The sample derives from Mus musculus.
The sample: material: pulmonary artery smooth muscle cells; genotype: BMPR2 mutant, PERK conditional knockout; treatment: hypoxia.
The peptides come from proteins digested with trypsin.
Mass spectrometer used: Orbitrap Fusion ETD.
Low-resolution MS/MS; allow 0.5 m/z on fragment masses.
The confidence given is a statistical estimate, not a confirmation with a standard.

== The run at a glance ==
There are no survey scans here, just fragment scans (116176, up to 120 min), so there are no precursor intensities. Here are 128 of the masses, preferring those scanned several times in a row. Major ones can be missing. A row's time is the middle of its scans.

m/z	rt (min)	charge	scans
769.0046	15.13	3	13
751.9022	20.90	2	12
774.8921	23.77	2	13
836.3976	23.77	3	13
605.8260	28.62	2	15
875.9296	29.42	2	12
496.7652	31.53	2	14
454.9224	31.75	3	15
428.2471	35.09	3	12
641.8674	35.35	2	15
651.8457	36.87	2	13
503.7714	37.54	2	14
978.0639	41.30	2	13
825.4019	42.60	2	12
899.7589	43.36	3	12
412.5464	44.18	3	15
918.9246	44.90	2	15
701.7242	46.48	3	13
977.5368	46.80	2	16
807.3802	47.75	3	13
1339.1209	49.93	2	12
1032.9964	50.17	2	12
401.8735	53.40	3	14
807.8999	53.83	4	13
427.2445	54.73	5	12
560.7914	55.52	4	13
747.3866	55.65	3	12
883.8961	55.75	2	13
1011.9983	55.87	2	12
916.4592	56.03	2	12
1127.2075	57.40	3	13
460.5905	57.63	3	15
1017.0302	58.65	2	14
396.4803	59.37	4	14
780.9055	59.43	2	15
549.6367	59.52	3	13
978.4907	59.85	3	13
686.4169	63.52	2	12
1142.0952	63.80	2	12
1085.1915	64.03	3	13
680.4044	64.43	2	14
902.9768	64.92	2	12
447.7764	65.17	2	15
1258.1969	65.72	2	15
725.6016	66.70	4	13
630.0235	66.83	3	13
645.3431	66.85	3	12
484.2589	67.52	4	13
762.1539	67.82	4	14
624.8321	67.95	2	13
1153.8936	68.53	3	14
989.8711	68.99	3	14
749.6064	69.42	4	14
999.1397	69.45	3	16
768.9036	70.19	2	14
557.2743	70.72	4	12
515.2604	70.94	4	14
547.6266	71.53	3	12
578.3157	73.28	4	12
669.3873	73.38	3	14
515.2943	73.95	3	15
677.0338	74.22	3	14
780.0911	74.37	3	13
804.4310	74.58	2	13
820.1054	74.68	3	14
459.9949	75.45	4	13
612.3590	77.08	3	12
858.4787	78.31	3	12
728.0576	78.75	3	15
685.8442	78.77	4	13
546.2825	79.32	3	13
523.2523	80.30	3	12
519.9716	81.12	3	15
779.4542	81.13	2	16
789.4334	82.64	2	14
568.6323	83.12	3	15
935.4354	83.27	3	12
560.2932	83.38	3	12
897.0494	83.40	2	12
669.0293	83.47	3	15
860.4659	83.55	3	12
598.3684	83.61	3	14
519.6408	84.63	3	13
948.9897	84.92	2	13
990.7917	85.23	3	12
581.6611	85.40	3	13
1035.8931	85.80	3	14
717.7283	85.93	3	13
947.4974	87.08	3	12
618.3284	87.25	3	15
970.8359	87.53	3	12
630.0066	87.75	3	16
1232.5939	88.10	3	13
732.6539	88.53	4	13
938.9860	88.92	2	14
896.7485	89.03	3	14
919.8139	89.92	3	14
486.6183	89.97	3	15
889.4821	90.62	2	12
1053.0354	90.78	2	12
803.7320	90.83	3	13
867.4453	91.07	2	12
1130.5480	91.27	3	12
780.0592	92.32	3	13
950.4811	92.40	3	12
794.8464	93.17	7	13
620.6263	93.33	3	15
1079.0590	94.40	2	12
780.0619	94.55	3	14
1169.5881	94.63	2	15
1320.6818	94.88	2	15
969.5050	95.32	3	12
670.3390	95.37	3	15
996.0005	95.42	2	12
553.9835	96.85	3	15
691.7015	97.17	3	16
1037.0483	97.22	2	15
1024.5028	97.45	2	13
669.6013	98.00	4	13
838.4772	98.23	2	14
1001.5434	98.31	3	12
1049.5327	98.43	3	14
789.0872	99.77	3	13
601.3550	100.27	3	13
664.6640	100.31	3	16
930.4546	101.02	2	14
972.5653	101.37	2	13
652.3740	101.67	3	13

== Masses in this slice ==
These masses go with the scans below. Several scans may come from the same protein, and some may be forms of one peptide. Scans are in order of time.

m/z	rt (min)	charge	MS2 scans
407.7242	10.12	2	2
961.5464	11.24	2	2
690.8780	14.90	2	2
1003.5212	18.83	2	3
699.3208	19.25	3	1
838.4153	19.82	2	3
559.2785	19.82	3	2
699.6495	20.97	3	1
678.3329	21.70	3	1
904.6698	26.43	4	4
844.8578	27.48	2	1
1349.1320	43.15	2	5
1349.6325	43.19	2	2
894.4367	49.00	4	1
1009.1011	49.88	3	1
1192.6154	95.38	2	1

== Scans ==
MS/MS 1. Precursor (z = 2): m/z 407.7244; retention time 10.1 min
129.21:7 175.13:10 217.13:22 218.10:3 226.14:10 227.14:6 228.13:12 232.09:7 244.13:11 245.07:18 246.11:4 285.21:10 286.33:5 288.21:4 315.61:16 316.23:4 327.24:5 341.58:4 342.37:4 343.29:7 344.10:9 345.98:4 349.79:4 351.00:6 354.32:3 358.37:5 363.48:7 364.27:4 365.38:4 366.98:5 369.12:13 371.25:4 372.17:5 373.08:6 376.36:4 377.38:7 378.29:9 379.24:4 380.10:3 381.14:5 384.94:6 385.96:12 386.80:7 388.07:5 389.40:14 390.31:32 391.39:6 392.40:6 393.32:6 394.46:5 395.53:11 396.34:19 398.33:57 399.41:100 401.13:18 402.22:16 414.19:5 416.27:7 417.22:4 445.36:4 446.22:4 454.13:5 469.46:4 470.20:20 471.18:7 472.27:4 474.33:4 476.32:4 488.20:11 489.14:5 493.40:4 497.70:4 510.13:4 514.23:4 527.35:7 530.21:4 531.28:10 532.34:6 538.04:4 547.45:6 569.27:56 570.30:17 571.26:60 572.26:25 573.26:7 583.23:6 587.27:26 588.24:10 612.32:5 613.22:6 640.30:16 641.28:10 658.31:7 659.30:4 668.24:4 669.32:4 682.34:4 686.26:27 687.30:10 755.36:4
Ranked matches:
  KDPLEGR: 70%
From: Malectin (Mlec, Q6ZQI3), if the peptide is right
Ions assigned:
y1: 175.13
b2-H2O: 226.14
y2: 232.09
b2: 244.13
y3-NH3 or y6^2: 344.10
parent-H2O^2: 398.33
b4: 454.13
y4: 474.33
y5: 571.26
y5+i: 572.26
b5: 583.23
b6: 640.30
y6: 686.26
y6+i: 687.30

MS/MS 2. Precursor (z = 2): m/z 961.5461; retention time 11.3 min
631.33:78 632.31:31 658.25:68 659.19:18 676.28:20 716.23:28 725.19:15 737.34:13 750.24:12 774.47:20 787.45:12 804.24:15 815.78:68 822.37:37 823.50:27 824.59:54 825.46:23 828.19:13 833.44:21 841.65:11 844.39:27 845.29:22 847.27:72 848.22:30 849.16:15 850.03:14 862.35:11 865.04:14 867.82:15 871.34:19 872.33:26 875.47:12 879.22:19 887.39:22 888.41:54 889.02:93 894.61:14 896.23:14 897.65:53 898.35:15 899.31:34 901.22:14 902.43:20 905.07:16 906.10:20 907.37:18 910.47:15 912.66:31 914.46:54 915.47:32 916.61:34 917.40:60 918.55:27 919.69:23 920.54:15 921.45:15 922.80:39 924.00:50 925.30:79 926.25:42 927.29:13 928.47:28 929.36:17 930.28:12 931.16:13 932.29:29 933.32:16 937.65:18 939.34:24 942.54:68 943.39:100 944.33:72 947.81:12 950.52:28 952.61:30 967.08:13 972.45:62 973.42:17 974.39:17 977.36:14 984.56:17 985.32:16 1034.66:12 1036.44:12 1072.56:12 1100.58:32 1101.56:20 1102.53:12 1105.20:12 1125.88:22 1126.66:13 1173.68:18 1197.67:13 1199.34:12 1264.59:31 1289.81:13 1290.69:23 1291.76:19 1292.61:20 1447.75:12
Ranked matches:
  AVSREDSVKPGAHLTVKK: 99%
From: Heterogeneous nuclear ribonucleoprotein A3 (Hnrnpa3, Q8BG05)
Ions assigned:
b6: 658.25
b6+i: 659.19
b8: 844.39
y9: 950.52
parent-H2O^2: 952.61
b9: 972.45
b9+i: 973.42
b12: 1197.67
y12: 1264.59
b14: 1447.75

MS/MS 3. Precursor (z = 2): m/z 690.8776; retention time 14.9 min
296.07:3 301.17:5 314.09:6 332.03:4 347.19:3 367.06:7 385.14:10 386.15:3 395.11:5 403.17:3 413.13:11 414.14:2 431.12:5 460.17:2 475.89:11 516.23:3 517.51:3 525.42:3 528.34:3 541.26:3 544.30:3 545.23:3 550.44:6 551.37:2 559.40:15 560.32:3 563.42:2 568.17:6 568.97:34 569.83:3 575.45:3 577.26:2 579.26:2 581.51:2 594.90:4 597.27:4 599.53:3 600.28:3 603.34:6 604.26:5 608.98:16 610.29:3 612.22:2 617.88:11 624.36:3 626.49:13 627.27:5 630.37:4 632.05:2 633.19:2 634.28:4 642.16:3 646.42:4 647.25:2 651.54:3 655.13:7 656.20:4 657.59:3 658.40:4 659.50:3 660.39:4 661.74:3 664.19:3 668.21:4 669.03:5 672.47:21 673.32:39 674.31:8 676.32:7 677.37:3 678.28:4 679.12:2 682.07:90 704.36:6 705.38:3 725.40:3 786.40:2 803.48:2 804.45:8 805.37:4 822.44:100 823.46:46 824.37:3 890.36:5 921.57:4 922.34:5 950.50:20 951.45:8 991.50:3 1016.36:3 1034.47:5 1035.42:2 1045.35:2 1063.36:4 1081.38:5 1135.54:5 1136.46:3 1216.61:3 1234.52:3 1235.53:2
Ranked matches:
  EDSVKPGAHLTVK: 99%
From: Heterogeneous nuclear ribonucleoprotein A3 (Hnrnpa3, Q8BG05)
Ions assigned:
b3-H2O: 314.09
b3: 332.03
y3: 347.19
b4-H2O: 413.13
b4-H2O+i: 414.14
b4: 431.12
y4: 460.17
y9^2: 475.89
b5-H2O: 541.26
b5: 559.40
b5+i: 560.32
y11^2: 568.97
y5: 597.27
b12-H2O^2: 608.98
y12^2: 626.49
parent-H2O^2: 682.07
y7: 725.40
y8-H2O: 804.45
y8: 822.44
y8+i: 823.46
y9: 950.50
y9+i: 951.45
b10: 1034.47
b10+i: 1035.42
b11: 1135.54
b11+i: 1136.46
b12-H2O: 1216.61

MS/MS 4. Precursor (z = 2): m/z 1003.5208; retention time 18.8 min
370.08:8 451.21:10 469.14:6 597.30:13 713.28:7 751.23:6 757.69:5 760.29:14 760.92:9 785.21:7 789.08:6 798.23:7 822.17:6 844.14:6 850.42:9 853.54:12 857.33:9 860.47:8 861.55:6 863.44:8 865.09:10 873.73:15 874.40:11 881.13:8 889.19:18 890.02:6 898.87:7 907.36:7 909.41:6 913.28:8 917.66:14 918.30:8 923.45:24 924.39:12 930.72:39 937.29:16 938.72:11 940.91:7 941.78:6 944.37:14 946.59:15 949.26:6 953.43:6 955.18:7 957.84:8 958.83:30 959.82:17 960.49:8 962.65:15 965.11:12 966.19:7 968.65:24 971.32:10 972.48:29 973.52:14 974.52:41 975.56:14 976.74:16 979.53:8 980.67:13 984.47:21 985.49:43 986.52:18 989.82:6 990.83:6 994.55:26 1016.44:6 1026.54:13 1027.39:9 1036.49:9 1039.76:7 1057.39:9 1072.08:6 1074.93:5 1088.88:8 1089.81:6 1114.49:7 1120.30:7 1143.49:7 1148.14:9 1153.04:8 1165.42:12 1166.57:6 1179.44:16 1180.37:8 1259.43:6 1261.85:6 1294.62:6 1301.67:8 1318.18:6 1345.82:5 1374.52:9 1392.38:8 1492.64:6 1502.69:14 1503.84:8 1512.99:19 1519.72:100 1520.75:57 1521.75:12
Ranked matches:
  ATQSVPKEEISNNNPHLK: 99%
From: GrpE protein homolog 1, mitochondrial (Grpel1, Q99LP6)
Ions assigned:
b4-H2O: 370.08
b5-H2O: 469.14
y13^2: 760.29
y15^2: 853.54
y16^2: 917.66
y8: 923.45
y8+i: 924.39
b17^2: 930.72
b9-NH3: 953.43
parent-H2O^2: 994.55
y9: 1036.49
y10: 1165.42
y10+i: 1166.57
y11: 1294.62
y13-NH3: 1502.69
y13-NH3+i: 1503.84
y13: 1519.72
y13+i: 1520.75

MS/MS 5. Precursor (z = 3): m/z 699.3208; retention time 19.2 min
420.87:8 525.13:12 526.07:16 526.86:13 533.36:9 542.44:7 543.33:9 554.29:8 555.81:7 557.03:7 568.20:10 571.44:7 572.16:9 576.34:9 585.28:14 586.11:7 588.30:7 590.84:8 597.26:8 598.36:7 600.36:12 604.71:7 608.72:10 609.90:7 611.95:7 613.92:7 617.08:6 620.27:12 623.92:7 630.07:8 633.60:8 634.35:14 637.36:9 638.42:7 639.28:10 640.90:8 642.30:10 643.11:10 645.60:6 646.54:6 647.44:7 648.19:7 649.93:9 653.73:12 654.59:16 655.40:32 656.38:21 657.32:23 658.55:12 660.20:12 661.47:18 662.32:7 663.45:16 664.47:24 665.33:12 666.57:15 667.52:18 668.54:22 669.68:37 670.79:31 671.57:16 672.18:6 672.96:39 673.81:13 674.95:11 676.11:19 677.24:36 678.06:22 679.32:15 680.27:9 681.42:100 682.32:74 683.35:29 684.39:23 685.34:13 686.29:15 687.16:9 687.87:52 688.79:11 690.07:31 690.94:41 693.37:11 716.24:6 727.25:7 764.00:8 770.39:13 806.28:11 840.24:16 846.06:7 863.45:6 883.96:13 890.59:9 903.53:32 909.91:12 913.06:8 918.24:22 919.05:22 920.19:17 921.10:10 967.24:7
Ranked matches:
  QKNNGQNLDEDLGHC(+57.02)EPK: 99%
From: GrpE protein homolog 1, mitochondrial (Grpel1, Q99LP6)
Ions assigned:
y4: 533.36
b10^2: 571.44
y10^2: 600.36
y6: 727.25
y15^2: 863.45

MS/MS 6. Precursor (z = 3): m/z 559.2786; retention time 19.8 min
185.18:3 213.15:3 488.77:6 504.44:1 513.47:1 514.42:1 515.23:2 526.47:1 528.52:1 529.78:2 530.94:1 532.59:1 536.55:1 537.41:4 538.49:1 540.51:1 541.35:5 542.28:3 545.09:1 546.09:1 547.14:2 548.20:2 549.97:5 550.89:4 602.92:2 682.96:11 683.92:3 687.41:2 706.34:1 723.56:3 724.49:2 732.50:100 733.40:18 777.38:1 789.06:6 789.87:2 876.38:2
Ranked matches:
  VIVC(+57.02)NTKQDNNWGK: 99%
From: Galectin-3 (Lgals3, P16110)
Ions assigned:
a2: 185.18
b2: 213.15
y12^3: 488.77
b9^2: 529.78
y10^2: 602.92
y11^2: 682.96
y12-H2O^2: 723.56
y12^2: 732.50
y13^2: 789.06

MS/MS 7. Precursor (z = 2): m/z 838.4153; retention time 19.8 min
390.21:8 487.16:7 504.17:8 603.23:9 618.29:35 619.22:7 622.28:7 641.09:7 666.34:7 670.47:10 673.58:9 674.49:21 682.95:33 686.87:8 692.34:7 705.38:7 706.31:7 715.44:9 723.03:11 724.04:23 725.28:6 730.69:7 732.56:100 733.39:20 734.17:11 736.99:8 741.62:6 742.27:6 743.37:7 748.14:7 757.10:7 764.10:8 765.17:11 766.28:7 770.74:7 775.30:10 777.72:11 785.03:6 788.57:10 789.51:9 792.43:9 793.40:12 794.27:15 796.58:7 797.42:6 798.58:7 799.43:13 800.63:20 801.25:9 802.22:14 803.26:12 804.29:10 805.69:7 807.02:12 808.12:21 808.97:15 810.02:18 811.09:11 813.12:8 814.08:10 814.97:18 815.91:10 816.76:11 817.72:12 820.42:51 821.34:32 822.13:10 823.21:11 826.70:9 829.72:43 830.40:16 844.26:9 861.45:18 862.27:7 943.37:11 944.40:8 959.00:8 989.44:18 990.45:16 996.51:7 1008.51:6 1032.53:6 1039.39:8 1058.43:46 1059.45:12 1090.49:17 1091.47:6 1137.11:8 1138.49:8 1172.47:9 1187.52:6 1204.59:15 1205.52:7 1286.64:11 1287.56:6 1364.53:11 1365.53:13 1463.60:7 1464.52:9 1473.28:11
Ranked matches:
  VIVC(+57.02)NTKQDNNWGK: 99%
From: Galectin-3 (Lgals3, P16110)
Ions assigned:
y3: 390.21
y4-NH3: 487.16
y4: 504.17
y5: 618.29
y5+i: 619.22
y11^2: 682.95
y12^2: 732.56
parent-H2O^2: 829.72
y7: 861.45
y7+i: 862.27
b8: 943.37
b8+i: 944.40
y8: 989.44
b9: 1058.43
b9+i: 1059.45
y9: 1090.49
y9+i: 1091.47
b10: 1172.47
y10-NH3: 1187.52
y10: 1204.59
y10+i: 1205.52
b11: 1286.64
b11+i: 1287.56
y11: 1364.53
y12: 1463.60

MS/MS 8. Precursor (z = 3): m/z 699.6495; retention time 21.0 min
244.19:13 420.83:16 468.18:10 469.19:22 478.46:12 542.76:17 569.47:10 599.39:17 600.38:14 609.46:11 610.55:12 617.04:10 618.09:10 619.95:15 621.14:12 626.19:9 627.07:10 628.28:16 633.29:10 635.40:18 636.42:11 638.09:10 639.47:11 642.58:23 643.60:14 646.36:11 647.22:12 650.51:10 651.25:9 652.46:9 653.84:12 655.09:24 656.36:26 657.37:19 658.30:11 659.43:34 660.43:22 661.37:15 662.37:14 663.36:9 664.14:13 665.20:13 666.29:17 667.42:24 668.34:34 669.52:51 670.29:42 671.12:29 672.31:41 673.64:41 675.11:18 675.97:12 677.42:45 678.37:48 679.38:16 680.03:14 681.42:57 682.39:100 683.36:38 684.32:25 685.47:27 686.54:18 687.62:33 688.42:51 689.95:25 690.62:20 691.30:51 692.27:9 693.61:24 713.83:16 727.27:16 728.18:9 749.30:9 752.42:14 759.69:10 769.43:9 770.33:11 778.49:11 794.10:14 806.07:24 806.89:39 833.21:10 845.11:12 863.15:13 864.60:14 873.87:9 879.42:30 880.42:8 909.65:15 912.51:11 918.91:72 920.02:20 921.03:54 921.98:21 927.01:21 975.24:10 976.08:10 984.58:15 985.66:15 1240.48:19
Ranked matches:
  QKNN(+0.98)GQNLDEDLGHC(+57.02)EPK: 45%
  Q(+0.98)KNNGQNLDEDLGHC(+57.02)EPK: 15%
  QKNNGQ(+0.98)NLDEDLGHC(+57.02)EPK: 15%
  QKN(+0.98)NGQNLDEDLGHC(+57.02)EPK: 15%
Same sequence; the site is what is uncertain.
From: GrpE protein homolog 1, mitochondrial (Grpel1, Q99LP6)
Ions assigned, taking the likeliest candidate:
y2: 244.19
b4-H2O: 468.18
y9^2: 542.76
y12^2: 713.83
y6: 727.27
y6+i: 728.18
b15^2: 863.15
y16^2: 921.03
b17^2 or y17-H2O^2: 976.08

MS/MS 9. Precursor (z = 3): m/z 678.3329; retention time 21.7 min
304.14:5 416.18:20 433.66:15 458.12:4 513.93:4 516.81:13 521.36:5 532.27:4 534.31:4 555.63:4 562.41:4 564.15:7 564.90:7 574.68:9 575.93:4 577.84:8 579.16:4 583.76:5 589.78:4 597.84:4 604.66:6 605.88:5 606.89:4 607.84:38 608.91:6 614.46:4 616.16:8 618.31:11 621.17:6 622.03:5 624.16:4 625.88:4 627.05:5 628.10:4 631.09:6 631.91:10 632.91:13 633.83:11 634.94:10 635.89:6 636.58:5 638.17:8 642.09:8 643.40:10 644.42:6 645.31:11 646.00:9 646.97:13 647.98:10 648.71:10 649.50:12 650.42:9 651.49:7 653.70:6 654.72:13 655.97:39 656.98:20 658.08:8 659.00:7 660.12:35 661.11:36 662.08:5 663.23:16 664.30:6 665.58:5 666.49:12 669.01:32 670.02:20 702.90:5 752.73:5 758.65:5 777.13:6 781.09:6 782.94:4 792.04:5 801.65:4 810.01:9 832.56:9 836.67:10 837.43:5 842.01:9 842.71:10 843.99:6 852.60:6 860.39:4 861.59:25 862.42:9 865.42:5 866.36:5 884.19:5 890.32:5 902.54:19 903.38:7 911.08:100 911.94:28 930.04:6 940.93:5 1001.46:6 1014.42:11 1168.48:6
Relative to scan 6, this peptide measures about 357.16 Da heavier. Shifted by that mass, divided by the ion's charge: scan 6's y11^2 to 861.59 (y14^2 here), y12^2 to 911.08 (y15^2 here), y12^3 to 607.84 (y15^3 here).
Ranked matches:
  VIVCNTKQDNNWGKEER: 99%
From: Galectin-3 (Lgals3, P16110)
Ions assigned:
y2: 304.14
y3-NH3: 416.18
y8^2: 516.81
y9^2 or y14^3: 574.68
y15^3: 607.84
y5: 618.31
y13^2: 810.01
y14^2: 861.59
y15^2: 911.08
b9: 1001.46

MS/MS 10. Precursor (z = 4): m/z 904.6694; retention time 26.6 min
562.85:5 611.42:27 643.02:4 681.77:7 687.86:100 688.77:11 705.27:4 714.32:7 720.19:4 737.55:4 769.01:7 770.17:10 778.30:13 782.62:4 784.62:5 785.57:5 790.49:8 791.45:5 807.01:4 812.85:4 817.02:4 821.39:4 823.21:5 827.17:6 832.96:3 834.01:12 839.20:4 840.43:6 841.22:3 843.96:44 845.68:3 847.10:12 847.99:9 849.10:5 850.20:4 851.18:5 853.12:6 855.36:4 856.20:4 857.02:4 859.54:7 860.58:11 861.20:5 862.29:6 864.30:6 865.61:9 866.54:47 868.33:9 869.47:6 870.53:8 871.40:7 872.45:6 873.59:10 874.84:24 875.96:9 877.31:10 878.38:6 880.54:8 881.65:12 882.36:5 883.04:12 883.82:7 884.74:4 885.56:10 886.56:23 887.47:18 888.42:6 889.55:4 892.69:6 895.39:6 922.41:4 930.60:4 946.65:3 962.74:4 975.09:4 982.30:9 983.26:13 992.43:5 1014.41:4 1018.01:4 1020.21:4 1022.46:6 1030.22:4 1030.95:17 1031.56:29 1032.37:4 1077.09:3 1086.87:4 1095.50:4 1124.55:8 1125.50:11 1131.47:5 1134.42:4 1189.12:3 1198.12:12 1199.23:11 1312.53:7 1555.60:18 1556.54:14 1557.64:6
Ranked matches:
  DEPAEQGELKEEAEPPAEETSQPPPSEPKGDAAR: 90%
From: Hypoxia up-regulated protein 1 (Hyou1, Q9JKR6)
Ions assigned:
y12^2: 611.42
y20^3: 687.86
y7: 714.32
b14^2: 778.30
y16^2: 834.01
b16-H2O^2: 866.54
y9: 930.60
y19^2: 982.30
y20^2 or b19-H2O^2: 1030.95
b22^2: 1198.12
b14: 1555.60
b14+i: 1556.54

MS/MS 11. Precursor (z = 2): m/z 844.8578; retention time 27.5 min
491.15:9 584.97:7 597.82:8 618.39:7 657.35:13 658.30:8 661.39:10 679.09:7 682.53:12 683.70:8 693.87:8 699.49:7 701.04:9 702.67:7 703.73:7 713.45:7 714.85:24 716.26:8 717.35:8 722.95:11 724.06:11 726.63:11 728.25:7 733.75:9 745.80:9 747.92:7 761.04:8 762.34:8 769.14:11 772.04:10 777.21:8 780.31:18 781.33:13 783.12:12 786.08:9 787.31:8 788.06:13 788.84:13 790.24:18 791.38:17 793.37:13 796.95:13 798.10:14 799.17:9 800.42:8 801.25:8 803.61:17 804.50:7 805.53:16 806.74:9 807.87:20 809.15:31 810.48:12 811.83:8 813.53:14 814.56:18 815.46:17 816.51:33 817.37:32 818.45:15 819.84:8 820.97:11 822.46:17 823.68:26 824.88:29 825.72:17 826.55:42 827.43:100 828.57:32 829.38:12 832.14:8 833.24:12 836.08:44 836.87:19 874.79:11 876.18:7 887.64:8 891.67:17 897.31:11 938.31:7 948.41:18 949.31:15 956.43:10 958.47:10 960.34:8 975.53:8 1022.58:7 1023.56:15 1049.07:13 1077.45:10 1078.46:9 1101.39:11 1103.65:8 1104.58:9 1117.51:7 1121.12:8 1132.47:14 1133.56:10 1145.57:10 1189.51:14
Ranked matches:
  TYSMEEGTGDSENLR: 90%
From: Xylosyl- and glucuronyltransferase LARGE1 (Large1, Q9Z1M7)
Ions assigned:
y5: 618.39
y6-NH3: 716.26
b7-H2O: 780.31
y7: 790.24
parent-H2O^2: 836.08
b9-H2O: 938.31
y9: 948.41
b9: 956.43
y10: 1077.45

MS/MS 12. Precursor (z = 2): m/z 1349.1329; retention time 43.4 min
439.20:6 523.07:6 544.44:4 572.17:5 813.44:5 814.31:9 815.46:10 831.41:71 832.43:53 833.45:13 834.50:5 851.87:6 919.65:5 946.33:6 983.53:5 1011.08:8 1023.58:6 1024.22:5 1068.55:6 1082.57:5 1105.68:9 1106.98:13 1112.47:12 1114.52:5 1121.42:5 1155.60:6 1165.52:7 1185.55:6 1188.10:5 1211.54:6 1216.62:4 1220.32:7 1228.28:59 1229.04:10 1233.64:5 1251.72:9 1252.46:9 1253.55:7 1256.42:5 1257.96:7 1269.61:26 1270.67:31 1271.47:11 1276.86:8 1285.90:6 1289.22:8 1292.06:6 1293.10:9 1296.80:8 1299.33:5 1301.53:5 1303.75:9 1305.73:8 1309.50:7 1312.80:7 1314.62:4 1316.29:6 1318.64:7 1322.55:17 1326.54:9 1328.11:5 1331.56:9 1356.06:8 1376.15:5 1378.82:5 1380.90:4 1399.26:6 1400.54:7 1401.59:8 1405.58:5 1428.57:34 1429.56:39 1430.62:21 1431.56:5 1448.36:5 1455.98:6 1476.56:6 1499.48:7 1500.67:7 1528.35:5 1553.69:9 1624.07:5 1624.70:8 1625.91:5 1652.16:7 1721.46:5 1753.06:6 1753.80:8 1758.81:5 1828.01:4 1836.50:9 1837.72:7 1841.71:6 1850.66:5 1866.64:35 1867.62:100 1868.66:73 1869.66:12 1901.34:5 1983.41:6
Ranked matches:
  AGDGRPC(+57.02)PTAESASAPPEDPNVNFLK: 90%
From: Sequestosome-1 (Sqstm1, Q64337)
Ions assigned:
b5-H2O: 439.20
y7-H2O: 813.44
y7: 831.41
y8: 946.33
b11: 1112.47
y10-NH3: 1155.60
b13-H2O: 1252.46
y11: 1269.61
b13: 1270.67
y12-H2O: 1322.55
a15: 1400.54
b15: 1428.57
b19: 1866.64

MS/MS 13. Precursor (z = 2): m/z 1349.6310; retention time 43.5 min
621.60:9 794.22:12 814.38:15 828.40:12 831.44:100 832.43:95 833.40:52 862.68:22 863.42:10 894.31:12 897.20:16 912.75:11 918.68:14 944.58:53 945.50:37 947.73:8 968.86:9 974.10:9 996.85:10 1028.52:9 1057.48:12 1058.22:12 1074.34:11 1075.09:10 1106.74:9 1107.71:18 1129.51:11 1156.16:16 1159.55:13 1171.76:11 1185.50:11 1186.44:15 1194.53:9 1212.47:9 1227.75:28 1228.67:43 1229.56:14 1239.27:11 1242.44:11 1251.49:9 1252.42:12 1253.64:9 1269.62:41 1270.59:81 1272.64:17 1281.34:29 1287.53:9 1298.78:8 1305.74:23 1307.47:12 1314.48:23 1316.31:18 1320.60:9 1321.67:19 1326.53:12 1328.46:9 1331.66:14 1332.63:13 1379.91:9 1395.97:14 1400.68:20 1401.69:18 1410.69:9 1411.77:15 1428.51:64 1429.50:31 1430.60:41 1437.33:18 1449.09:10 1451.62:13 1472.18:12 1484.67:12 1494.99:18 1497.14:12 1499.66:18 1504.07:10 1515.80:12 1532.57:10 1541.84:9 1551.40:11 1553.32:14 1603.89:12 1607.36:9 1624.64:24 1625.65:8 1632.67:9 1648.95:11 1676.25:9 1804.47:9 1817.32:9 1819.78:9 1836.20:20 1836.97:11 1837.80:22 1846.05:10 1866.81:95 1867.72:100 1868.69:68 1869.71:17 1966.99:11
Ranked matches:
  AGDGRPC(+57.02)PTAESASAPPEDPNVNFLK at M+1: 45%
From: Sequestosome-1 (Sqstm1, Q64337), if the peptide is right
Ions assigned:
b8-NH3: 794.22
y7-NH3: 814.38
y7: 831.44
b9-H2O: 894.31
y9-H2O: 1057.48
y23^2: 1227.75
y11: 1269.62
b13: 1270.59
b15: 1428.51
b15+i: 1429.50
b19: 1866.81
b19+i: 1867.72

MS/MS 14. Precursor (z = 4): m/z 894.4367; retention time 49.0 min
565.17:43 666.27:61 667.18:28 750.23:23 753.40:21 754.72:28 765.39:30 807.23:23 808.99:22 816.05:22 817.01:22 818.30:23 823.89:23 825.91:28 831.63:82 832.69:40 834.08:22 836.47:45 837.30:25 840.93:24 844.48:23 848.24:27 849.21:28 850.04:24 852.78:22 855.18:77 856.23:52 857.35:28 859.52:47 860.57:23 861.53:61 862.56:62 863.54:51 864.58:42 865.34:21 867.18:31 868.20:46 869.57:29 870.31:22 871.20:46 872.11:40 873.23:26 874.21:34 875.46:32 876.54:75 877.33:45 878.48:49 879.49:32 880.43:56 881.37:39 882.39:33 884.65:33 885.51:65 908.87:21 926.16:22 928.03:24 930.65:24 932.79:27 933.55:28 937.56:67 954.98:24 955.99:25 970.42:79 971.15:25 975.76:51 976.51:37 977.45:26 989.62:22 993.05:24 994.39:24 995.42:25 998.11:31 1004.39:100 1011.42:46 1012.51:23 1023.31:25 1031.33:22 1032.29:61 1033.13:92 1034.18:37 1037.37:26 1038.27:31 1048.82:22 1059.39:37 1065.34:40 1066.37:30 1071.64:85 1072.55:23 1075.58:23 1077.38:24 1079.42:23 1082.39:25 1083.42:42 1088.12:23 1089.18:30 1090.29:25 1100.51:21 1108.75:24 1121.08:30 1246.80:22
Ranked matches:
  TERPVNSAALSPNYDHVVLGGGQEAMDVTTTSTR at M+1: 60%
  TERPVNSAALSPN(+0.98)YDHVVLGGGQEAMDVTTTSTR: 20%
  TERPVN(+0.98)SAALSPNYDHVVLGGGQEAMDVTTTSTR: 10%
From: Eukaryotic translation initiation factor 3 subunit I (Eif3i, Q9QZD9)
Ions assigned, taking the likeliest candidate:
y5: 565.17
y6: 666.27
y6+i: 667.18
y7: 765.39
y8: 880.43
y8+i: 881.37
y9-NH3: 994.39
y9: 1011.42
y9+i: 1012.51
y10: 1082.39
b24^2: 1246.80

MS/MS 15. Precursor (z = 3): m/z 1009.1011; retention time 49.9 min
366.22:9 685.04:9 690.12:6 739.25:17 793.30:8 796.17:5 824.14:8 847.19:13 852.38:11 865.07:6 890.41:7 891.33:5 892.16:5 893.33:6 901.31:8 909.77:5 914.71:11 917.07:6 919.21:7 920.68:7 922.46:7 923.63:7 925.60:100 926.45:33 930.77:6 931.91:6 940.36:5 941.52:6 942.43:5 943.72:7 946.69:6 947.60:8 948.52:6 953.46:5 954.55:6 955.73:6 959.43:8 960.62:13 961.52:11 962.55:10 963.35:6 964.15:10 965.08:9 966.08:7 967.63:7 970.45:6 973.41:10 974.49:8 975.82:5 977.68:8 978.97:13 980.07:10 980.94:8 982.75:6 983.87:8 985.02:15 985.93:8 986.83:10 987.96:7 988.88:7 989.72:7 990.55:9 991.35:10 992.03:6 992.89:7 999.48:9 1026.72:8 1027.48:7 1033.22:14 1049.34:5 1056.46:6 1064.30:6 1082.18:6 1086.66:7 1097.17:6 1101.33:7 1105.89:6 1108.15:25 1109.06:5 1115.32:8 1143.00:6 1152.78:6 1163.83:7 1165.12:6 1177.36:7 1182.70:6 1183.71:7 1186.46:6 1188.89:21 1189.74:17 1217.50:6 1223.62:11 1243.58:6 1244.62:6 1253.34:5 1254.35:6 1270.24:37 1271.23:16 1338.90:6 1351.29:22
Ranked matches: none found

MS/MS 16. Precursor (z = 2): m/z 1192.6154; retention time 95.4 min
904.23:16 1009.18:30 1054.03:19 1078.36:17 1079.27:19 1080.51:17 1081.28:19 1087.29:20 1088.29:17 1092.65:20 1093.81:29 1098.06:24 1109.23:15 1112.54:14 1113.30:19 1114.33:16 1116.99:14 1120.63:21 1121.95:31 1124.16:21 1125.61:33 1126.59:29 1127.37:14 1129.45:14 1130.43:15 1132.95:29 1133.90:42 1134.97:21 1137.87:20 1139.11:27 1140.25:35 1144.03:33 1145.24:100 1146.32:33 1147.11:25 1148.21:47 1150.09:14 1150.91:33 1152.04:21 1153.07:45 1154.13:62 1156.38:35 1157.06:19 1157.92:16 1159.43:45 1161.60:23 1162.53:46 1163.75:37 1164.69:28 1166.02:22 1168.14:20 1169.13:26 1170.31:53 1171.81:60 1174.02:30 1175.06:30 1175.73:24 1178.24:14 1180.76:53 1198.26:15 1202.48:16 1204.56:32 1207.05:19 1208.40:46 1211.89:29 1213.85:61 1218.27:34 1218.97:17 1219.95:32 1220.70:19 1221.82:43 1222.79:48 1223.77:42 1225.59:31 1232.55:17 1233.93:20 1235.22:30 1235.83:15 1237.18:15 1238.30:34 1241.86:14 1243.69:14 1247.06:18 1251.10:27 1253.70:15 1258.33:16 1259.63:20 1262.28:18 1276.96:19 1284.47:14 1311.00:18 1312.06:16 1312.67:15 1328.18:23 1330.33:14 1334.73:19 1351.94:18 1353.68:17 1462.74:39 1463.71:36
Ranked matches:
  TADGEFMAVGAIEPQFYALLLK: 60%
From: Alpha-methylacyl-CoA racemase (Amacr, O09174), if the peptide is right
Ions assigned:
y9: 1092.65
y10: 1221.82
y11: 1334.73
y13: 1462.74
y13+i: 1463.71

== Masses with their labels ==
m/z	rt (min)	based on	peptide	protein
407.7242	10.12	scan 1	KDPLEGR (uncertain)	Mlec, if the peptide is right
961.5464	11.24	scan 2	AVSREDSVKPGAHLTVKK	Hnrnpa3
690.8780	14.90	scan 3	EDSVKPGAHLTVK	Hnrnpa3
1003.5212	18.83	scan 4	ATQSVPKEEISNNNPHLK	Grpel1
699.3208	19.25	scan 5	QKNNGQNLDEDLGHC(+57.02)EPK	Grpel1
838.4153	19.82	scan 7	VIVC(+57.02)NTKQDNNWGK	Lgals3
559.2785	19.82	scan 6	VIVC(+57.02)NTKQDNNWGK	Lgals3
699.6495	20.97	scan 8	QKNN(+0.98)GQNLDEDLGHC(+57.02)EPK (site uncertain)	Grpel1
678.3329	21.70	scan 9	VIVCNTKQDNNWGKEER	Lgals3
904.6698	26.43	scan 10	DEPAEQGELKEEAEPPAEETSQPPPSEPKGDAAR	Hyou1
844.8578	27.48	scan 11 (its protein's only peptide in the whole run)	TYSMEEGTGDSENLR	Large1 (rests on one peptide)
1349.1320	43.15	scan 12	AGDGRPC(+57.02)PTAESASAPPEDPNVNFLK	Sqstm1
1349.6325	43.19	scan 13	AGDGRPC(+57.02)PTAESASAPPEDPNVNFLK at M+1 (only a guess)	Sqstm1, if the peptide is right
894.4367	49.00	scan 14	TERPVNSAALSPNYDHVVLGGGQEAMDVTTTSTR at M+1 (modification uncertain)	Eif3i
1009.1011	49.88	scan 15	unknown	-
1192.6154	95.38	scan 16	TADGEFMAVGAIEPQFYALLLK (uncertain)	Amacr, if the peptide is right

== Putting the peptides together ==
- Scans 2 and 3: 2 peptides of Heterogeneous nuclear ribonucleoprotein A3 (Hnrnpa3, Q8BG05). These scans cover residues 110-127 of its 379 residues.
- Scans 4, 5 and 8: 2 peptides of GrpE protein homolog 1, mitochondrial (Grpel1, Q99LP6). These scans cover residues 33-50 and 121-138 of its 217 residues.
- Scans 6, 7 and 9: 2 peptides of Galectin-3 (Lgals3, P16110). These scans cover residues 184-200 of its 264 residues.